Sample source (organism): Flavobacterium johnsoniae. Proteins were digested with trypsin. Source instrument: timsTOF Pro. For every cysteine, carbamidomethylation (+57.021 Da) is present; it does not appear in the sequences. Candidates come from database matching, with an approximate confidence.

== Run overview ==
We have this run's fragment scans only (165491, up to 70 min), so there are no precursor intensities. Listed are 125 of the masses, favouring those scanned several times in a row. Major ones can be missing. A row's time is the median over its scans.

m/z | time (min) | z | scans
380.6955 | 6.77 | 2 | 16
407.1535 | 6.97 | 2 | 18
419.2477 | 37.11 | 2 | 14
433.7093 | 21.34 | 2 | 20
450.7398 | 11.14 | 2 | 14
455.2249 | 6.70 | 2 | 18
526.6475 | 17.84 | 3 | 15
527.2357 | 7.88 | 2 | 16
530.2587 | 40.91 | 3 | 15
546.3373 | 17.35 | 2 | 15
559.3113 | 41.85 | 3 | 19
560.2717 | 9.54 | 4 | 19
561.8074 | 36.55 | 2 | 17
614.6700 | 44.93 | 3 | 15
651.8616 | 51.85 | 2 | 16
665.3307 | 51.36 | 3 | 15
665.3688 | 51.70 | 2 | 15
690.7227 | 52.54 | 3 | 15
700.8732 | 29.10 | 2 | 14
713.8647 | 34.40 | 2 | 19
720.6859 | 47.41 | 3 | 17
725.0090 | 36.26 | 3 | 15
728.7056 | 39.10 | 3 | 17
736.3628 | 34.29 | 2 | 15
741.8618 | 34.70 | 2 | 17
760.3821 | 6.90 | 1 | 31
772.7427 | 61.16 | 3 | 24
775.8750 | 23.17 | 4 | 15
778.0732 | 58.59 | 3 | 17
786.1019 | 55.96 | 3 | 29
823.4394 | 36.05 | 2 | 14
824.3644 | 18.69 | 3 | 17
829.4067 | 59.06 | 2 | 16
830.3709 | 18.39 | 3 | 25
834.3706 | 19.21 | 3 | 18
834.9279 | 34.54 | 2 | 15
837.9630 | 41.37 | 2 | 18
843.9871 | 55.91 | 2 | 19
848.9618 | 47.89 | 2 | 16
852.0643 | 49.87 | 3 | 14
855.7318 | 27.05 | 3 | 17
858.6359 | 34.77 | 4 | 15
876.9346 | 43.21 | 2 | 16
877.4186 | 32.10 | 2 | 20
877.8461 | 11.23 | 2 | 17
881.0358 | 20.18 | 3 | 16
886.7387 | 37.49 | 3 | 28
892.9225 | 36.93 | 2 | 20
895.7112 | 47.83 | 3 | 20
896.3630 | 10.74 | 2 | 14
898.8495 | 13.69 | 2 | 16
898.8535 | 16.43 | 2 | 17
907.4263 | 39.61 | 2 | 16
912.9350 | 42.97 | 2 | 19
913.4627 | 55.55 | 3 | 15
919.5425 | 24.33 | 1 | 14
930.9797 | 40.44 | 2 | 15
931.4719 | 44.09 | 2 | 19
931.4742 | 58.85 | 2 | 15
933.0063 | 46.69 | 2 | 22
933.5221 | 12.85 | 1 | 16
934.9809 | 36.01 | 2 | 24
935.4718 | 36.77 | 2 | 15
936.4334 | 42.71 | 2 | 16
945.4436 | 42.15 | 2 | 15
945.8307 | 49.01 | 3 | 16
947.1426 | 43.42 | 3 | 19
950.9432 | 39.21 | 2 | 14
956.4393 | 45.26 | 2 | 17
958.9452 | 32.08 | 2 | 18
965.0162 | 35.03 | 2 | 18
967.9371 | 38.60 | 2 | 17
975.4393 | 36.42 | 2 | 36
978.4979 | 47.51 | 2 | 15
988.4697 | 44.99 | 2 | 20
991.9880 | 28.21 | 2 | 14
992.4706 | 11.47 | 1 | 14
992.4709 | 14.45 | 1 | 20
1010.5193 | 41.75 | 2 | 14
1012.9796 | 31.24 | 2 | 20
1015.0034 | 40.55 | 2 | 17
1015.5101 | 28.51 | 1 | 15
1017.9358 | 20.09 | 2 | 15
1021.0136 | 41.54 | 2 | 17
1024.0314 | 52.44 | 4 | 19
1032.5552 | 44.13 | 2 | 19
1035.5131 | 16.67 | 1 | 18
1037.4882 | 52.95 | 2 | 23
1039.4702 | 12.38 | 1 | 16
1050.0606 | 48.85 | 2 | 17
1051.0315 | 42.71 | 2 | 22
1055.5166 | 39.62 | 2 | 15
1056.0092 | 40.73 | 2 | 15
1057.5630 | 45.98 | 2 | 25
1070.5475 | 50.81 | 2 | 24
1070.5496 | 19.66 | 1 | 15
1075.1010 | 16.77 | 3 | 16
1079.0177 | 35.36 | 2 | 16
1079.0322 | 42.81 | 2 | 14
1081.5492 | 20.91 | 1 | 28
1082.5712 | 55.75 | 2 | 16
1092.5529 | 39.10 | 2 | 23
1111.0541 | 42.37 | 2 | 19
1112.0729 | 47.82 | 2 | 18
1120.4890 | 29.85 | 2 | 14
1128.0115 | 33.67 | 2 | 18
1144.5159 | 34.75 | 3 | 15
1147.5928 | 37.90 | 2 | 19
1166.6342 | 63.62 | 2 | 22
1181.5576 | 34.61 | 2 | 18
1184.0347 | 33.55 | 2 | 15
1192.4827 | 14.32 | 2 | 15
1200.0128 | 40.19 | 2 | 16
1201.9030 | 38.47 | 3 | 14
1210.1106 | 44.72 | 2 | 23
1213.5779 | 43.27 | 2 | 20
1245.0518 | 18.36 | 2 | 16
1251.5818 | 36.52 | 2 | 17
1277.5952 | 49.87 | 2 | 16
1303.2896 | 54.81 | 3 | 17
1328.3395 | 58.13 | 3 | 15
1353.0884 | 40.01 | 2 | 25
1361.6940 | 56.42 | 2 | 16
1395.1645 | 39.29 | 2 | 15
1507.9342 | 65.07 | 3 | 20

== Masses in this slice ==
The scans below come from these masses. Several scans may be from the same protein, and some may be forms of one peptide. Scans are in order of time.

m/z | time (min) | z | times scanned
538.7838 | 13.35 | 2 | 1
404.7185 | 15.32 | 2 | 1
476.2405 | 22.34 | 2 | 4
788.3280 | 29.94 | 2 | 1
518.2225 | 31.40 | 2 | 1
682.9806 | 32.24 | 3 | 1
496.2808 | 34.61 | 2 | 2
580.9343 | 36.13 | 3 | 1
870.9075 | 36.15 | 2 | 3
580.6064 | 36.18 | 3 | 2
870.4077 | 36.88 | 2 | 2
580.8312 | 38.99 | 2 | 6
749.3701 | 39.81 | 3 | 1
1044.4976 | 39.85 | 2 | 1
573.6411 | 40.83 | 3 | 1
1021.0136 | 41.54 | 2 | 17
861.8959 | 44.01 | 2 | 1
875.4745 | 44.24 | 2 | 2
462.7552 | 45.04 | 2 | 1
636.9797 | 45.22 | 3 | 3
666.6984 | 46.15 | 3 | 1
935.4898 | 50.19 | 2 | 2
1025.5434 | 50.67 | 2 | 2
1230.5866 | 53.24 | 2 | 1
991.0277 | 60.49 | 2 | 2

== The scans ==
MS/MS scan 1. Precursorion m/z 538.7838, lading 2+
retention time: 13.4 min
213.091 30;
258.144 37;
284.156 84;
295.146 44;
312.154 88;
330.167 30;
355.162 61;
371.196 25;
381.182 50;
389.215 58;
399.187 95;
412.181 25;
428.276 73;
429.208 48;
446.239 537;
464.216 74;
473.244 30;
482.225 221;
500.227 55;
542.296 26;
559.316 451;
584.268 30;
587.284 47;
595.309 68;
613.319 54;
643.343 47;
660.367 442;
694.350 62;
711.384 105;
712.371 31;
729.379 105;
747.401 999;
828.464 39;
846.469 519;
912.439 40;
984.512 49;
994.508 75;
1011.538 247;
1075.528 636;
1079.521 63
Best match: ETVSTIGNQK
Confidence: firm
Source protein: Beta-lactamase domain protein (Fjoh_4881, A5FA92)
Marked peaks:
  258.14 y2-NH3
  312.15 b3-H2O
  330.17 b3
  389.22 y3
  399.19 b4-H2O
  429.21 y4-NH3
  446.24 y4
  542.30 y5-NH3
  559.32 y5
  613.32 b6-H2O
  643.34 y6-NH3
  660.37 y6
  747.40 y7
  828.46 y8-H2O
  846.47 y8
  912.44 b9-H2O

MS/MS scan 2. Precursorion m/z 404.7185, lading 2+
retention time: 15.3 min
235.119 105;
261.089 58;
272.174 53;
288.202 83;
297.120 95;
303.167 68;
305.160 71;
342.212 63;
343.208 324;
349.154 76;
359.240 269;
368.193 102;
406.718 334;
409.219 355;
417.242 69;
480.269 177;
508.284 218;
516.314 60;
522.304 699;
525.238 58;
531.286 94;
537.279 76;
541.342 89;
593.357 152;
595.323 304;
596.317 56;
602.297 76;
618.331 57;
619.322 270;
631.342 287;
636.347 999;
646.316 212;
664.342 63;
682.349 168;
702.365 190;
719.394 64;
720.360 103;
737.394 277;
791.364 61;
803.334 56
Best match: ATNYALR
Confidence: firm
Source protein: Beta-lactamase domain protein (Fjoh_4881, A5FA92)
Marked peaks:
  288.20 y2
  342.21 y3-NH3
  359.24 y3
  522.30 y4
  619.32 y5-NH3
  636.35 y5
  737.39 y6
Probably mixed in: QSSVSFR (2+, m/z 405.71): y3 409.22, y4 508.28, y5 595.32, y6 682.35

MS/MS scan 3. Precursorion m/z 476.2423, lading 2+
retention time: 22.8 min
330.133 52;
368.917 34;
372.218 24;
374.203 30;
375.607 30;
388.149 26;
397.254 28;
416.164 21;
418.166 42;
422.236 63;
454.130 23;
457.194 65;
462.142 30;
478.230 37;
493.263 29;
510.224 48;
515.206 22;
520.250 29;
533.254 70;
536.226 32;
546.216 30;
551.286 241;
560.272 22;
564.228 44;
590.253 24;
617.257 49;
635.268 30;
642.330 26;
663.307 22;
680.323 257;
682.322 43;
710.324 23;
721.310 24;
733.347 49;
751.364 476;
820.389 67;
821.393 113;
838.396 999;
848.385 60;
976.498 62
Best match: ISAEEFAGK
Confidence: firm
Source protein: Beta-lactamase domain protein (Fjoh_4881, A5FA92)
Marked peaks:
  330.13 AEE internal
  422.24 y4
  551.29 y5
  663.31 y6-NH3
  680.32 y6
  733.35 y7-H2O
  751.36 y7
  820.39 y8-H2O
  838.40 y8

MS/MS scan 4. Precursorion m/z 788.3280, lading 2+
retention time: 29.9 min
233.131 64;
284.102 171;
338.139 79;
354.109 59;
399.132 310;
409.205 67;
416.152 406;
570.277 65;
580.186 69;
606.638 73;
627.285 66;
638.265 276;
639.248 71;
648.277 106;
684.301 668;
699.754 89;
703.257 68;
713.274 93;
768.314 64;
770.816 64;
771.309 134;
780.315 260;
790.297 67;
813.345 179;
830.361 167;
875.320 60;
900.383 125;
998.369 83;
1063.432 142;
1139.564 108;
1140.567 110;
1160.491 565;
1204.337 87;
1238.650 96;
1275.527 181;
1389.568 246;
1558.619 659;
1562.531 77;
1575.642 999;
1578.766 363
Best match: WNDPYSEGGYEMK
Confidence: firm
Source protein: WavE lipopolysaccharide synthesis (Fjoh_0346, A5FN41)
Marked peaks:
  284.10 b2-NH3
  399.13 b3-NH3
  416.15 b3
  627.29 y5
  638.27 y11++
  684.30 y6
  813.35 y7
  875.32 b7-NH3
  900.38 y8
  1063.43 y9
  1160.49 y10
  1275.53 y11
  1389.57 y12
  1575.64 parent

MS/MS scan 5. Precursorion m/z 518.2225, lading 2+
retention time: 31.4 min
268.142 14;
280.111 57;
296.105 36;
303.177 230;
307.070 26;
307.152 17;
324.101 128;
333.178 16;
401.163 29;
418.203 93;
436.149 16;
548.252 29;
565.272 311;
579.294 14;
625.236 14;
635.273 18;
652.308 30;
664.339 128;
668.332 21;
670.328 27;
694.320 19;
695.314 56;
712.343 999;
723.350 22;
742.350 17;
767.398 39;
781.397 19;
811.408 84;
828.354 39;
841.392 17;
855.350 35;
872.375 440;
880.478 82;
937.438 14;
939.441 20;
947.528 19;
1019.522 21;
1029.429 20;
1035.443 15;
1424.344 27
Best match: YCFFDQR
Confidence: firm
Source protein: WavE lipopolysaccharide synthesis (Fjoh_0346, A5FN41)
Marked peaks:
  296.11 a2
  303.18 y2
  324.10 b2
  418.20 y3
  565.27 y4
  695.31 y5-NH3
  712.34 y5
  855.35 y6-NH3
  872.38 y6

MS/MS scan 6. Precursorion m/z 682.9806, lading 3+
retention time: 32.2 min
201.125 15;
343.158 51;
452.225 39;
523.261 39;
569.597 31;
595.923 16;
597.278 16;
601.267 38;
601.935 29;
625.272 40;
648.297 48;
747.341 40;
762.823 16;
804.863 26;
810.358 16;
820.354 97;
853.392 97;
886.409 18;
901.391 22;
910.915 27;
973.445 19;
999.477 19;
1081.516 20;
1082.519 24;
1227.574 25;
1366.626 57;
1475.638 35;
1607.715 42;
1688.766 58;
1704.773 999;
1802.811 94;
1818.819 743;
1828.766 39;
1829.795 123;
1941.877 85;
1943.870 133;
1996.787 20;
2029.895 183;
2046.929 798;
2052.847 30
Best match: DINPNEHFFLHCAGGYR
Confidence: firm
Source protein: Beta-lactamase domain protein (Fjoh_4881, A5FA92)
Marked peaks:
  201.13 a2
  343.16 b3
  452.23 y4
  523.26 y5
  625.27 PNEHF internal
  747.34 y12++
  762.82 b12++
  820.35 b7
  901.39 y15-NH3++
  1227.57 b10
  1475.64 y12-H2O
  1607.72 y13
  1704.77 y14
  1818.82 y15
  2046.93 parent

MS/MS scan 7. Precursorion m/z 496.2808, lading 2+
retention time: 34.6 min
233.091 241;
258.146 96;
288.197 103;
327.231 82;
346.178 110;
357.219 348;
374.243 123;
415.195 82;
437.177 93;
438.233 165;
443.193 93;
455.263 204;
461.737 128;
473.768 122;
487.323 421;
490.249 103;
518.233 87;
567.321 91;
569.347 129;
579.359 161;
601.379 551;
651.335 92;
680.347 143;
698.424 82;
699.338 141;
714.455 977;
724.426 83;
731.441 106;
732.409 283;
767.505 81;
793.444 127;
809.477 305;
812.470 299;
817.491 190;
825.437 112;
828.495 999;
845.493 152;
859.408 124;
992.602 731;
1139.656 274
Best match: YNLNLNLK
Confidence: fair
Source protein: WavE lipopolysaccharide synthesis (Fjoh_0346, A5FN41), if the peptide is right
Marked peaks:
  357.22 y3-NH3
  374.24 y3
  455.26 NLNL internal
  487.32 y4
  714.46 y6
  828.50 y7

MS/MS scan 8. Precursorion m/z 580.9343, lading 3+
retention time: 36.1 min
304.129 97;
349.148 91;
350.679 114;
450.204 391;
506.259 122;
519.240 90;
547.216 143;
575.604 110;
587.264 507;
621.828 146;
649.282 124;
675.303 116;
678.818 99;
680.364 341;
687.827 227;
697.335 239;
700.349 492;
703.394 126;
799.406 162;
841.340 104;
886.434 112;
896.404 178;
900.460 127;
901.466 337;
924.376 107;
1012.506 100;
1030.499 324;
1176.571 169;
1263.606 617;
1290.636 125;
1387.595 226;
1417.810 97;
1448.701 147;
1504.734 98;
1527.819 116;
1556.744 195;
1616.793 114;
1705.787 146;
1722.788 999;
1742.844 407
Best match: QGYESFETVLHN(deam)GMK
Confidence: good
Source protein: Beta-lactamase domain protein (Fjoh_4881, A5FA92)
Marked peaks:
  349.15 b3
  350.68 y6++
  450.20 y4
  506.26 y9-H2O++
  519.24 y13+++
  547.22 b5-H2O
  587.26 y5
  687.83 y12-H2O++
  700.35 y6
  799.41 y7
  841.34 b7
  900.46 y8
  924.38 b8-H2O
  1176.57 y10
  1263.61 y11

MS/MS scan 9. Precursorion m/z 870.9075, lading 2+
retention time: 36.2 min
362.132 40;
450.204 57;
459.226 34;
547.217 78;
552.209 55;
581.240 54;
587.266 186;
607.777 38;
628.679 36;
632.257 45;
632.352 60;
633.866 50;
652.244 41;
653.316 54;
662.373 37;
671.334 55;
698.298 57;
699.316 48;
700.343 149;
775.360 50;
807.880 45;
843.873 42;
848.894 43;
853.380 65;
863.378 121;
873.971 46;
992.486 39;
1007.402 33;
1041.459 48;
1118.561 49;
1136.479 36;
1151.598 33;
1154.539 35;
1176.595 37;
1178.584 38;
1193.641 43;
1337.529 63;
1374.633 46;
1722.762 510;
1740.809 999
Same neutral mass as scan 8, at another charge and at about the same time. Shared peaks include scan 8's y4, y5, y6 and y10.
Best match: QGYESFETVLHN(deam)GMK
Confidence: tentative
Source protein: Beta-lactamase domain protein (Fjoh_4881, A5FA92), if the peptide is right
Marked peaks:
  450.20 y4
  547.22 b5-H2O
  587.27 y5
  700.34 y6
  1041.46 b9
  1154.54 b10
  1176.60 y10
  1374.63 y12-H2O
  1740.81 parent

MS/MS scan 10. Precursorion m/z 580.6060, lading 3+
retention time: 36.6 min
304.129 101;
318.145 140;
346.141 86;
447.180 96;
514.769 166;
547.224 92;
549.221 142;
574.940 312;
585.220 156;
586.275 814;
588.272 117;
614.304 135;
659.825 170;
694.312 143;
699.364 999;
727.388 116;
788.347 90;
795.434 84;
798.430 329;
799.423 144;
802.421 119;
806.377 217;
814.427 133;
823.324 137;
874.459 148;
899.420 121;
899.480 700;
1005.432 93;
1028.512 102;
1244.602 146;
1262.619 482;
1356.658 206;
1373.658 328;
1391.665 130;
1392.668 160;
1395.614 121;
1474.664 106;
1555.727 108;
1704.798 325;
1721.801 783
Relative to scan 8, this peptide measures about 0.98 Da lighter. Moved by the same mass: that scan's y5 to 586.28, y6 to 699.36, y7 to 798.43, y8 to 899.48, y11 to 1262.62.
Best match: QGYESFETVLHNGMK
Confidence: firm
Source protein: Beta-lactamase domain protein (Fjoh_4881, A5FA92)
Marked peaks:
  318.15 y3-NH3
  514.77 y9++
  547.22 b5-H2O
  574.94 parent-NH3+++
  586.28 y5
  694.31 b12-H2O++
  699.36 y6
  788.35 b14-H2O++
  798.43 y7
  806.38 y14++
  823.32 b7-H2O
  899.48 y8
  1028.51 y9
  1244.60 y11-H2O
  1262.62 y11
  1373.66 y12-H2O
  1391.67 y12
  1392.67 y12 13C

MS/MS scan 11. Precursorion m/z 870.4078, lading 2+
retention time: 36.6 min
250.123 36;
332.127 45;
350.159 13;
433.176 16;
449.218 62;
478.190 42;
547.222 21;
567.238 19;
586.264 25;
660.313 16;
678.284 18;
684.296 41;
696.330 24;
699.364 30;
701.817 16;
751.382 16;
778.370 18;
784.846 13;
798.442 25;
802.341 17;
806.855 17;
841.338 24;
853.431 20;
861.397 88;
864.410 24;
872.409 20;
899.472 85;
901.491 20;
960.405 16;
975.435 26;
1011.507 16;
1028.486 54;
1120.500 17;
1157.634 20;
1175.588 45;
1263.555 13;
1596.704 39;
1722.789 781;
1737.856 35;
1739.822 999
Same neutral mass as scan 10, in a different charge state and at about the same time. Recurring here: that scan's y6, y7 and y8.
Best match: QGYESFETVLHNGMK
Confidence: firm
Source protein: Beta-lactamase domain protein (Fjoh_4881, A5FA92)
Marked peaks:
  332.13 b3-NH3
  449.22 y4
  478.19 b4
  547.22 b5-H2O
  696.33 y12++
  699.36 y6
  798.44 y7
  841.34 b7
  861.40 parent-H2O++
  899.47 y8
  1011.51 y9-NH3
  1175.59 y10

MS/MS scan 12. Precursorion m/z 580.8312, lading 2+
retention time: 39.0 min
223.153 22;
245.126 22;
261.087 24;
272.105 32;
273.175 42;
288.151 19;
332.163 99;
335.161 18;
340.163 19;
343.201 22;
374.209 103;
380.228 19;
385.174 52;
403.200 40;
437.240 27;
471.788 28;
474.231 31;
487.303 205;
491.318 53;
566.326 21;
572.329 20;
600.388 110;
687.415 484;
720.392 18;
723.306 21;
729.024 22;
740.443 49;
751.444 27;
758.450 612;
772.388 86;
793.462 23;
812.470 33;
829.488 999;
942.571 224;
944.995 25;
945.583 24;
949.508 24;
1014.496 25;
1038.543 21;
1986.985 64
Best match: SMIAASILQAR
Confidence: firm
Source protein: Beta-lactamase domain protein (Fjoh_4881, A5FA92)
Marked peaks:
  332.16 b3
  374.21 y3
  403.20 b4
  471.79 y9++
  474.23 b5
  487.30 y4
  600.39 y5
  687.42 y6
  740.44 y7-H2O
  758.45 y7
  812.47 y8-NH3
  829.49 y8
  942.57 y9

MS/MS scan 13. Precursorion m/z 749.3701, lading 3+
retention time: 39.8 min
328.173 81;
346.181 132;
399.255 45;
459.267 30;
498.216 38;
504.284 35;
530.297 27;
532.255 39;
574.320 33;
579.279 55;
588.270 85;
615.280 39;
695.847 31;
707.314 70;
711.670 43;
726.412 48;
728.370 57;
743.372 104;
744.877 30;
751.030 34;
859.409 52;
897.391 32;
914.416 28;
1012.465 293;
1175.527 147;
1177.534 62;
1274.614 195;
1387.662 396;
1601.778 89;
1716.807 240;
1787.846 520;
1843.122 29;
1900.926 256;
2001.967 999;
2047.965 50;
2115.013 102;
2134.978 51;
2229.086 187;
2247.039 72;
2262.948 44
Best match: IMTLADDVIVYPAHGAGSACGK
Confidence: good
Source protein: Beta-lactamase domain protein (Fjoh_4881, A5FA92)
Marked peaks:
  328.17 b3-H2O
  346.18 b3
  459.27 b4
  498.22 y11-NH3++
  530.30 b5
  588.27 y12++
  707.31 y8
  743.37 parent-H2O+++
  897.39 y10-H2O
  1012.47 y11
  1175.53 y12
  1274.61 y13
  1387.66 y14
  1601.78 y16
  1716.81 y17
  1787.85 y18
  1900.93 y19
  2001.97 y20
  2115.01 y21-H2O

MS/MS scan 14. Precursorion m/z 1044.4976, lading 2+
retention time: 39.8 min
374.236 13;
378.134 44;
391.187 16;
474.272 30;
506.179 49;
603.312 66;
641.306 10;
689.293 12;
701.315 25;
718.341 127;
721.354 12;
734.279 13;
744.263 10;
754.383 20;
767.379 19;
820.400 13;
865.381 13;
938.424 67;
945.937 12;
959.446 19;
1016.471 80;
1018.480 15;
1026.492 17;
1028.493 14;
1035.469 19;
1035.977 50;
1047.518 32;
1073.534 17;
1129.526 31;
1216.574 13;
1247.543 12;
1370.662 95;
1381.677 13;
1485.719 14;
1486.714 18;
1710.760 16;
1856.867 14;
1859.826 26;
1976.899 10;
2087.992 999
Best match: IVFNEDPGSISYNDYNLK
Confidence: good
Source protein: WavE lipopolysaccharide synthesis (Fjoh_0346, A5FN41)
Marked peaks:
  374.24 y3
  474.27 b4
  603.31 b5
  701.32 b6-NH3
  718.34 b6
  938.42 y16++
  959.45 b9
  1016.47 y8
  1035.98 parent-NH3++
  1216.57 y10
  1370.66 y12
  1710.76 y15-H2O
  2087.99 parent

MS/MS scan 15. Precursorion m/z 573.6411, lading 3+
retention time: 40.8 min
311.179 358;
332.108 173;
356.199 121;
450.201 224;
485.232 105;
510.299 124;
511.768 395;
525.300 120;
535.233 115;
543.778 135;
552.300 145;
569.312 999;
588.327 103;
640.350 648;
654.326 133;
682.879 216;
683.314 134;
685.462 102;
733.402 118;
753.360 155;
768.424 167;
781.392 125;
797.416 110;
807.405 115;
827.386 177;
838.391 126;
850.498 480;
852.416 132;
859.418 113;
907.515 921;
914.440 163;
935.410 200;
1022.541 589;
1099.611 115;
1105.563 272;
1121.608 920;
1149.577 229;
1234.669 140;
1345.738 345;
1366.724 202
Best match: ANGLEIVDGPLAGLHSR
Confidence: firm
Source protein: Thiol peroxidase (tpx, A0A1M7CG98)
Marked peaks:
  356.20 b4
  485.23 b5
  511.77 y10++
  552.30 y11-H2O++
  569.31 y5
  640.35 y6
  850.50 y8
  852.42 b9-NH3
  907.52 y9
  1022.54 y10
  1121.61 y11
  1234.67 y12
  1345.74 y13-H2O

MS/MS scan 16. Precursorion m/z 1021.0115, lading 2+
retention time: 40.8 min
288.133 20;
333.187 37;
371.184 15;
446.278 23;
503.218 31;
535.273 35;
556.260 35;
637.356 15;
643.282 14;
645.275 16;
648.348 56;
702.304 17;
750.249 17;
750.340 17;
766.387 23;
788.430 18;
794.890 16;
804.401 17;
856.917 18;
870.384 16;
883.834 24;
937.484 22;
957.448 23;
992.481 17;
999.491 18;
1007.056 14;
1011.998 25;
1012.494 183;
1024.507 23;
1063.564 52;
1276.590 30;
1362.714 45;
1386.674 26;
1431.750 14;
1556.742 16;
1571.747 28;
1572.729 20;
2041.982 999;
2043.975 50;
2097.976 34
Best match: TFNASASGLENTTVLCISR
Confidence: good
Source protein: Thiol peroxidase (tpx, A0A1M7CG98)
Marked peaks:
  503.22 b5-H2O
  535.27 y4
  648.35 y5
  804.40 y15++
  1012.00 parent-H2O++
  1012.49 parent-NH3++
  1063.56 y9
  1276.59 b13-H2O
  1362.71 y12
  1431.75 y13-H2O

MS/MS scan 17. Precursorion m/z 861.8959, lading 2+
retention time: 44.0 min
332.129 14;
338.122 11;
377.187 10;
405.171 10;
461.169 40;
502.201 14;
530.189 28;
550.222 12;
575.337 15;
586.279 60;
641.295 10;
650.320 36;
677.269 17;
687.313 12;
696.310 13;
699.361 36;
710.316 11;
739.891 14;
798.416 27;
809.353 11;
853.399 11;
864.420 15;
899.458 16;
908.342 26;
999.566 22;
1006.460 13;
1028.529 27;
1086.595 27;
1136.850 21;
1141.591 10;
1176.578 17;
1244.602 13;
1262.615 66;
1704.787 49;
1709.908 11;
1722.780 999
Compared with scan 10, the neutral mass is about 17.02 Da lighter. Shared peaks include scan 10's y5, y6, y7, y9 and y11.
Best match: (pyro)-QGYESFETVLHNGMK
Confidence: good
Source protein: Beta-lactamase domain protein (Fjoh_4881, A5FA92)
Marked peaks:
  332.13 b3
  461.17 b4
  530.19 b5-H2O
  586.28 y5
  677.27 b6-H2O
  699.36 y6
  798.42 y7
  908.34 b8-NH3
  1028.53 y9
  1244.60 y11-H2O
  1262.62 y11
  1722.78 parent

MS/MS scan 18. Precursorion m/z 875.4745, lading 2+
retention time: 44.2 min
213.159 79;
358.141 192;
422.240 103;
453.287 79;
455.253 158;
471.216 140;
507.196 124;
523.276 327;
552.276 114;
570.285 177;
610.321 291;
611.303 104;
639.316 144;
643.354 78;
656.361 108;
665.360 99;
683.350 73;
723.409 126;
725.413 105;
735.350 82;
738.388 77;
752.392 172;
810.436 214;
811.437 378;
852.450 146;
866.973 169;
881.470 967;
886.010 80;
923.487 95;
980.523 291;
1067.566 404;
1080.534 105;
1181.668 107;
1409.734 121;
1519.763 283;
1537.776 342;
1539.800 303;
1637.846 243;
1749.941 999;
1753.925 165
Best match: LVQNDLSVASLSTFAGK
Confidence: firm
Source protein: Thiol peroxidase (tpx, A0A1M7CG98)
Marked peaks:
  213.16 b2
  422.24 y4
  455.25 b4
  471.22 QNDL internal
  552.28 b5-H2O
  570.29 b5
  610.32 y6
  665.36 b6-H2O
  723.41 y7
  752.39 b7-H2O
  810.44 y8
  852.45 b8-NH3
  866.97 parent-NH3++
  881.47 y9
  923.49 b9-NH3
  980.52 y10
  1067.57 y11
  1409.73 y14
  1519.76 y15-H2O
  1537.78 y15
  1749.94 parent

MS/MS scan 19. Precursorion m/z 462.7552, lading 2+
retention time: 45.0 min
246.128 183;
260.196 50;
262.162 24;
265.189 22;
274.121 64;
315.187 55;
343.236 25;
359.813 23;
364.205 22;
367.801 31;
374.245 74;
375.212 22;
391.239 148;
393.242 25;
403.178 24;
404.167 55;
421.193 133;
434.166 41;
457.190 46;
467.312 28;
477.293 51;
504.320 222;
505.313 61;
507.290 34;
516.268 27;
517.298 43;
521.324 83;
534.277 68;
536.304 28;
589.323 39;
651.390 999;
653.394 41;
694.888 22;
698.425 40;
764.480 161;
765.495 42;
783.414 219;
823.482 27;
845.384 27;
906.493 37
Best match: CIFLMLK
Confidence: firm
Source protein: WavE lipopolysaccharide synthesis (Fjoh_0346, A5FN41)
Marked peaks:
  246.13 a2
  260.20 y2
  274.12 b2
  374.25 IFL internal
  391.24 y3
  403.18 b3-H2O
  421.19 b3
  504.32 y4
  516.27 b4-H2O
  534.28 b4
  651.39 y5
  764.48 y6

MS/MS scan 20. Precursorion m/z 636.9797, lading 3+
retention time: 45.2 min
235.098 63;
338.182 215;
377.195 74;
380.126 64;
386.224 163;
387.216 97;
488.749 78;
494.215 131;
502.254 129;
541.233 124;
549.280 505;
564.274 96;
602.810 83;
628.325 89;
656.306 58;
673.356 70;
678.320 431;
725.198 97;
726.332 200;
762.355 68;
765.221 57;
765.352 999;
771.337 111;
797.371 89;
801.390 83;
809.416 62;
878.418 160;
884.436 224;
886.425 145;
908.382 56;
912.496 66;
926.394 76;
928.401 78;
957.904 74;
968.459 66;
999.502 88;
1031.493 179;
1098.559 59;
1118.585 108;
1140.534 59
Best match: LSHNGFIDFLSEYPNR
Confidence: firm
Source protein: WavE lipopolysaccharide synthesis (Fjoh_0346, A5FN41)
Marked peaks:
  338.18 b3
  549.28 y4
  564.27 b10-NH3++
  656.31 b6
  678.32 y5
  762.36 b13++
  765.35 y6
  884.44 b8
  1031.49 b9
  1140.53 y9

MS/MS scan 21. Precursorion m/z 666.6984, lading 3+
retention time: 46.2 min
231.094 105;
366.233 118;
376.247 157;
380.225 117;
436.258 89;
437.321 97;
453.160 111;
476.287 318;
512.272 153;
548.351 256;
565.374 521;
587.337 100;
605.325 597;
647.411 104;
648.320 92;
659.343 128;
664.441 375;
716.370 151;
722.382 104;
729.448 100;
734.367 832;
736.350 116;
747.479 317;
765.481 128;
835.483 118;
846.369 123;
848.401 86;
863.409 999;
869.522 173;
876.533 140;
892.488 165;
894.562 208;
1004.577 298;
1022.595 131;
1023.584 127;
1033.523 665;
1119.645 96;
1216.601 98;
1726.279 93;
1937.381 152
Best match: QPIILVTEAGLEEETVTR
Confidence: firm
Source protein: Beta-lactamase domain protein (Fjoh_4881, A5FA92)
Marked peaks:
  476.29 y4
  548.35 b5-NH3
  565.37 b5
  605.33 y5
  647.41 b6-NH3
  664.44 b6
  716.37 y6-H2O
  734.37 y6
  747.48 b7-H2O
  765.48 b7
  846.37 y7-NH3
  863.41 y7
  876.53 b8-H2O
  1004.58 b10-H2O
  1022.60 b10
  1033.52 y9

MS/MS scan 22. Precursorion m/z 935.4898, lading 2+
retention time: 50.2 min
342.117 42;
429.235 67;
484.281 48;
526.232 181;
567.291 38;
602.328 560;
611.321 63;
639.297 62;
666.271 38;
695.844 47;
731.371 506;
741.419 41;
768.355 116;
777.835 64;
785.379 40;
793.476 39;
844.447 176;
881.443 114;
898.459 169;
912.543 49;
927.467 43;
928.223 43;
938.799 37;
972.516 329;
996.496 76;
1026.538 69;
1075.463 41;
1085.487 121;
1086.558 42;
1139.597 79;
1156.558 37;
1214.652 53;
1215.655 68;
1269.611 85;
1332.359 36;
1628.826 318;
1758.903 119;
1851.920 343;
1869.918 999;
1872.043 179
Best match: QLWDIELQLEPQTTR
Confidence: firm
Source protein: WavE lipopolysaccharide synthesis (Fjoh_0346, A5FN41)
Marked peaks:
  484.28 IELQ internal
  526.23 b4-NH3
  602.33 y5
  731.37 y6
  768.36 b6-NH3
  785.38 b6
  844.45 y7
  881.44 b7-NH3
  898.46 b7
  972.52 y8
  1026.54 b8
  1139.60 b9
  1214.65 y10
  1215.66 y10 13C
  1628.83 y13

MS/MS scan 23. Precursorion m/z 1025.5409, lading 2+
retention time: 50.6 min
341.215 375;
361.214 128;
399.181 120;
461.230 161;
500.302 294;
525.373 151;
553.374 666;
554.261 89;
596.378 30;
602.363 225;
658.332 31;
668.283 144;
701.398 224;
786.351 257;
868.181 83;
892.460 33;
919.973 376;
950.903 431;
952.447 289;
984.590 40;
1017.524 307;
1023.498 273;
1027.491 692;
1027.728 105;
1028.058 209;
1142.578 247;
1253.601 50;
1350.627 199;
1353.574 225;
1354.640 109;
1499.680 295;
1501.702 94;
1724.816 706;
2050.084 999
Best match: LVLNIFPSVDTGTCATSVR
Confidence: good
Source protein: Thiol peroxidase (tpx, A0A1M7CG98)
Marked peaks:
  341.22 LNI internal
  361.21 y3
  525.37 a5
  553.37 b5
  952.45 y9
  1253.60 y12
  1350.63 y13
  1724.82 y16

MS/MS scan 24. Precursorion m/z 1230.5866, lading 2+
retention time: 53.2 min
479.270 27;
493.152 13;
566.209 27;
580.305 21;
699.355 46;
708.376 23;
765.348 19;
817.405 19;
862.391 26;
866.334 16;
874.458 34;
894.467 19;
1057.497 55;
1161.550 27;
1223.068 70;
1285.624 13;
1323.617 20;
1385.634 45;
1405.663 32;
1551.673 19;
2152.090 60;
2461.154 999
Best match: FCGAEGLENVVNLSDFQTGAFGK
Confidence: tentative
Source protein: Thiol peroxidase (tpx, A0A1M7CG98), if the peptide is right
Marked peaks:
  479.27 y5
  580.31 y6
  708.38 y7
  1057.50 y10
  1385.63 b13-H2O

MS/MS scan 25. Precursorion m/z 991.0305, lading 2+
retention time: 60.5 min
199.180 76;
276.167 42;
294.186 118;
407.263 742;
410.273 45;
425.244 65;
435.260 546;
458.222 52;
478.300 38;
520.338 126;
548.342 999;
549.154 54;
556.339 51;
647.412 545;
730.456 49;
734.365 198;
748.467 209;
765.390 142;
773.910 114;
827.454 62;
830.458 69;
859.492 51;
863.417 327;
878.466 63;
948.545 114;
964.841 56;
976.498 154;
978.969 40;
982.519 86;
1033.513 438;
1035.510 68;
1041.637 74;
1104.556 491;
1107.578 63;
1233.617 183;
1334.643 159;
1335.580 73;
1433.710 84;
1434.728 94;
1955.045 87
Relative to scan 21, the neutral mass is about 17.03 Da lighter. Shared peaks include scan 21's y6, y7 and y9. Moved by the same mass: that scan's b5 to 548.34, b6 to 647.41, b7 to 748.47.
Best match: (pyro)-QPIILVTEAGLEEETVTR
Confidence: firm
Source protein: Beta-lactamase domain protein (Fjoh_4881, A5FA92)
Marked peaks:
  276.17 y2
  294.19 a3
  407.26 a4
  435.26 b4
  548.34 b5
  647.41 b6
  730.46 b7-H2O
  734.37 y6
  748.47 b7
  765.39 y14-NH3++
  773.91 y14++
  830.46 y15++
  859.49 b8-H2O
  863.42 y7
  878.47 y16-NH3++
  948.55 b9
  976.50 y8
  982.52 parent-NH3++
  1033.51 y9
  1104.56 y10
  1233.62 y11
  1334.64 y12
  1433.71 y13

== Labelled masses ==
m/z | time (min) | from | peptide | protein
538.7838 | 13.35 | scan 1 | ETVSTIGNQK | Beta-lactamase domain protein (A5FA92)
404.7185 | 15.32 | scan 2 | ATNYALR | Beta-lactamase domain protein (A5FA92)
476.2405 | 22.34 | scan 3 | ISAEEFAGK | Beta-lactamase domain protein (A5FA92)
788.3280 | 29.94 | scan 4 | WNDPYSEGGYEMK | WavE lipopolysaccharide synthesis (A5FN41)
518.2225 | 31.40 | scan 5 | YCFFDQR | WavE lipopolysaccharide synthesis (A5FN41)
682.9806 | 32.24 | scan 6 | DINPNEHFFLHCAGGYR | Beta-lactamase domain protein (A5FA92)
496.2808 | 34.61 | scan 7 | YNLNLNLK (uncertain) | WavE lipopolysaccharide synthesis (A5FN41), if the peptide is right
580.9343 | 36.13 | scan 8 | QGYESFETVLHN(deam)GMK | Beta-lactamase domain protein (A5FA92)
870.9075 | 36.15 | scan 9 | QGYESFETVLHN(deam)GMK (uncertain) | Beta-lactamase domain protein (A5FA92), if the peptide is right
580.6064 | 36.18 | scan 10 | QGYESFETVLHNGMK | Beta-lactamase domain protein (A5FA92)
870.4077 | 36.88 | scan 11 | QGYESFETVLHNGMK | Beta-lactamase domain protein (A5FA92)
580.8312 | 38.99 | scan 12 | SMIAASILQAR | Beta-lactamase domain protein (A5FA92)
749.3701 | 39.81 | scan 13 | IMTLADDVIVYPAHGAGSACGK | Beta-lactamase domain protein (A5FA92)
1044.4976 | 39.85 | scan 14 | IVFNEDPGSISYNDYNLK | WavE lipopolysaccharide synthesis (A5FN41)
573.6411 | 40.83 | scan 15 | ANGLEIVDGPLAGLHSR | tpx
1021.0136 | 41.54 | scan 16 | TFNASASGLENTTVLCISR | tpx
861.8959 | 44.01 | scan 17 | (pyro)-QGYESFETVLHNGMK | Beta-lactamase domain protein (A5FA92)
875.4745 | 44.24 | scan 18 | LVQNDLSVASLSTFAGK | tpx
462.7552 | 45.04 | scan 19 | CIFLMLK | WavE lipopolysaccharide synthesis (A5FN41)
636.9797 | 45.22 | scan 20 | LSHNGFIDFLSEYPNR | WavE lipopolysaccharide synthesis (A5FN41)
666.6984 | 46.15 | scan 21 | QPIILVTEAGLEEETVTR | Beta-lactamase domain protein (A5FA92)
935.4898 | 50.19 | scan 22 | QLWDIELQLEPQTTR | WavE lipopolysaccharide synthesis (A5FN41)
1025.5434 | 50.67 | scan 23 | LVLNIFPSVDTGTCATSVR | tpx
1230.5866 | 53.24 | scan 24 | FCGAEGLENVVNLSDFQTGAFGK (uncertain) | tpx, if the peptide is right
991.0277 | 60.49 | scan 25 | (pyro)-QPIILVTEAGLEEETVTR | Beta-lactamase domain protein (A5FA92)

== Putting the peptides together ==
- Scans 1, 2, 3, 6, 8, 10, 11, 12, 13, 17, 21 and 25: 8 peptides of Beta-lactamase domain protein (Fjoh_4881, A5FA92). These scans cover residues 169-190, 195-211, 243-257, 314-331, 364-372 and 411-438 of its 471 residues. Scan 9 may belong here too.
- Scans 4, 5, 14, 19, 20 and 22: 6 peptides of WavE lipopolysaccharide synthesis (Fjoh_0346, A5FN41). These scans cover residues 63-80, 114-129, 132-138, 172-186, 195-207 and 314-320 of its 328 residues. Scan 7 may belong here too.
- Scans 15, 16, 18 and 23: 4 peptides of Thiol peroxidase (tpx, A0A1M7CG98). These scans cover residues 29-45, 47-84 and 116-132 of its 165 residues. Scan 24 may belong here too.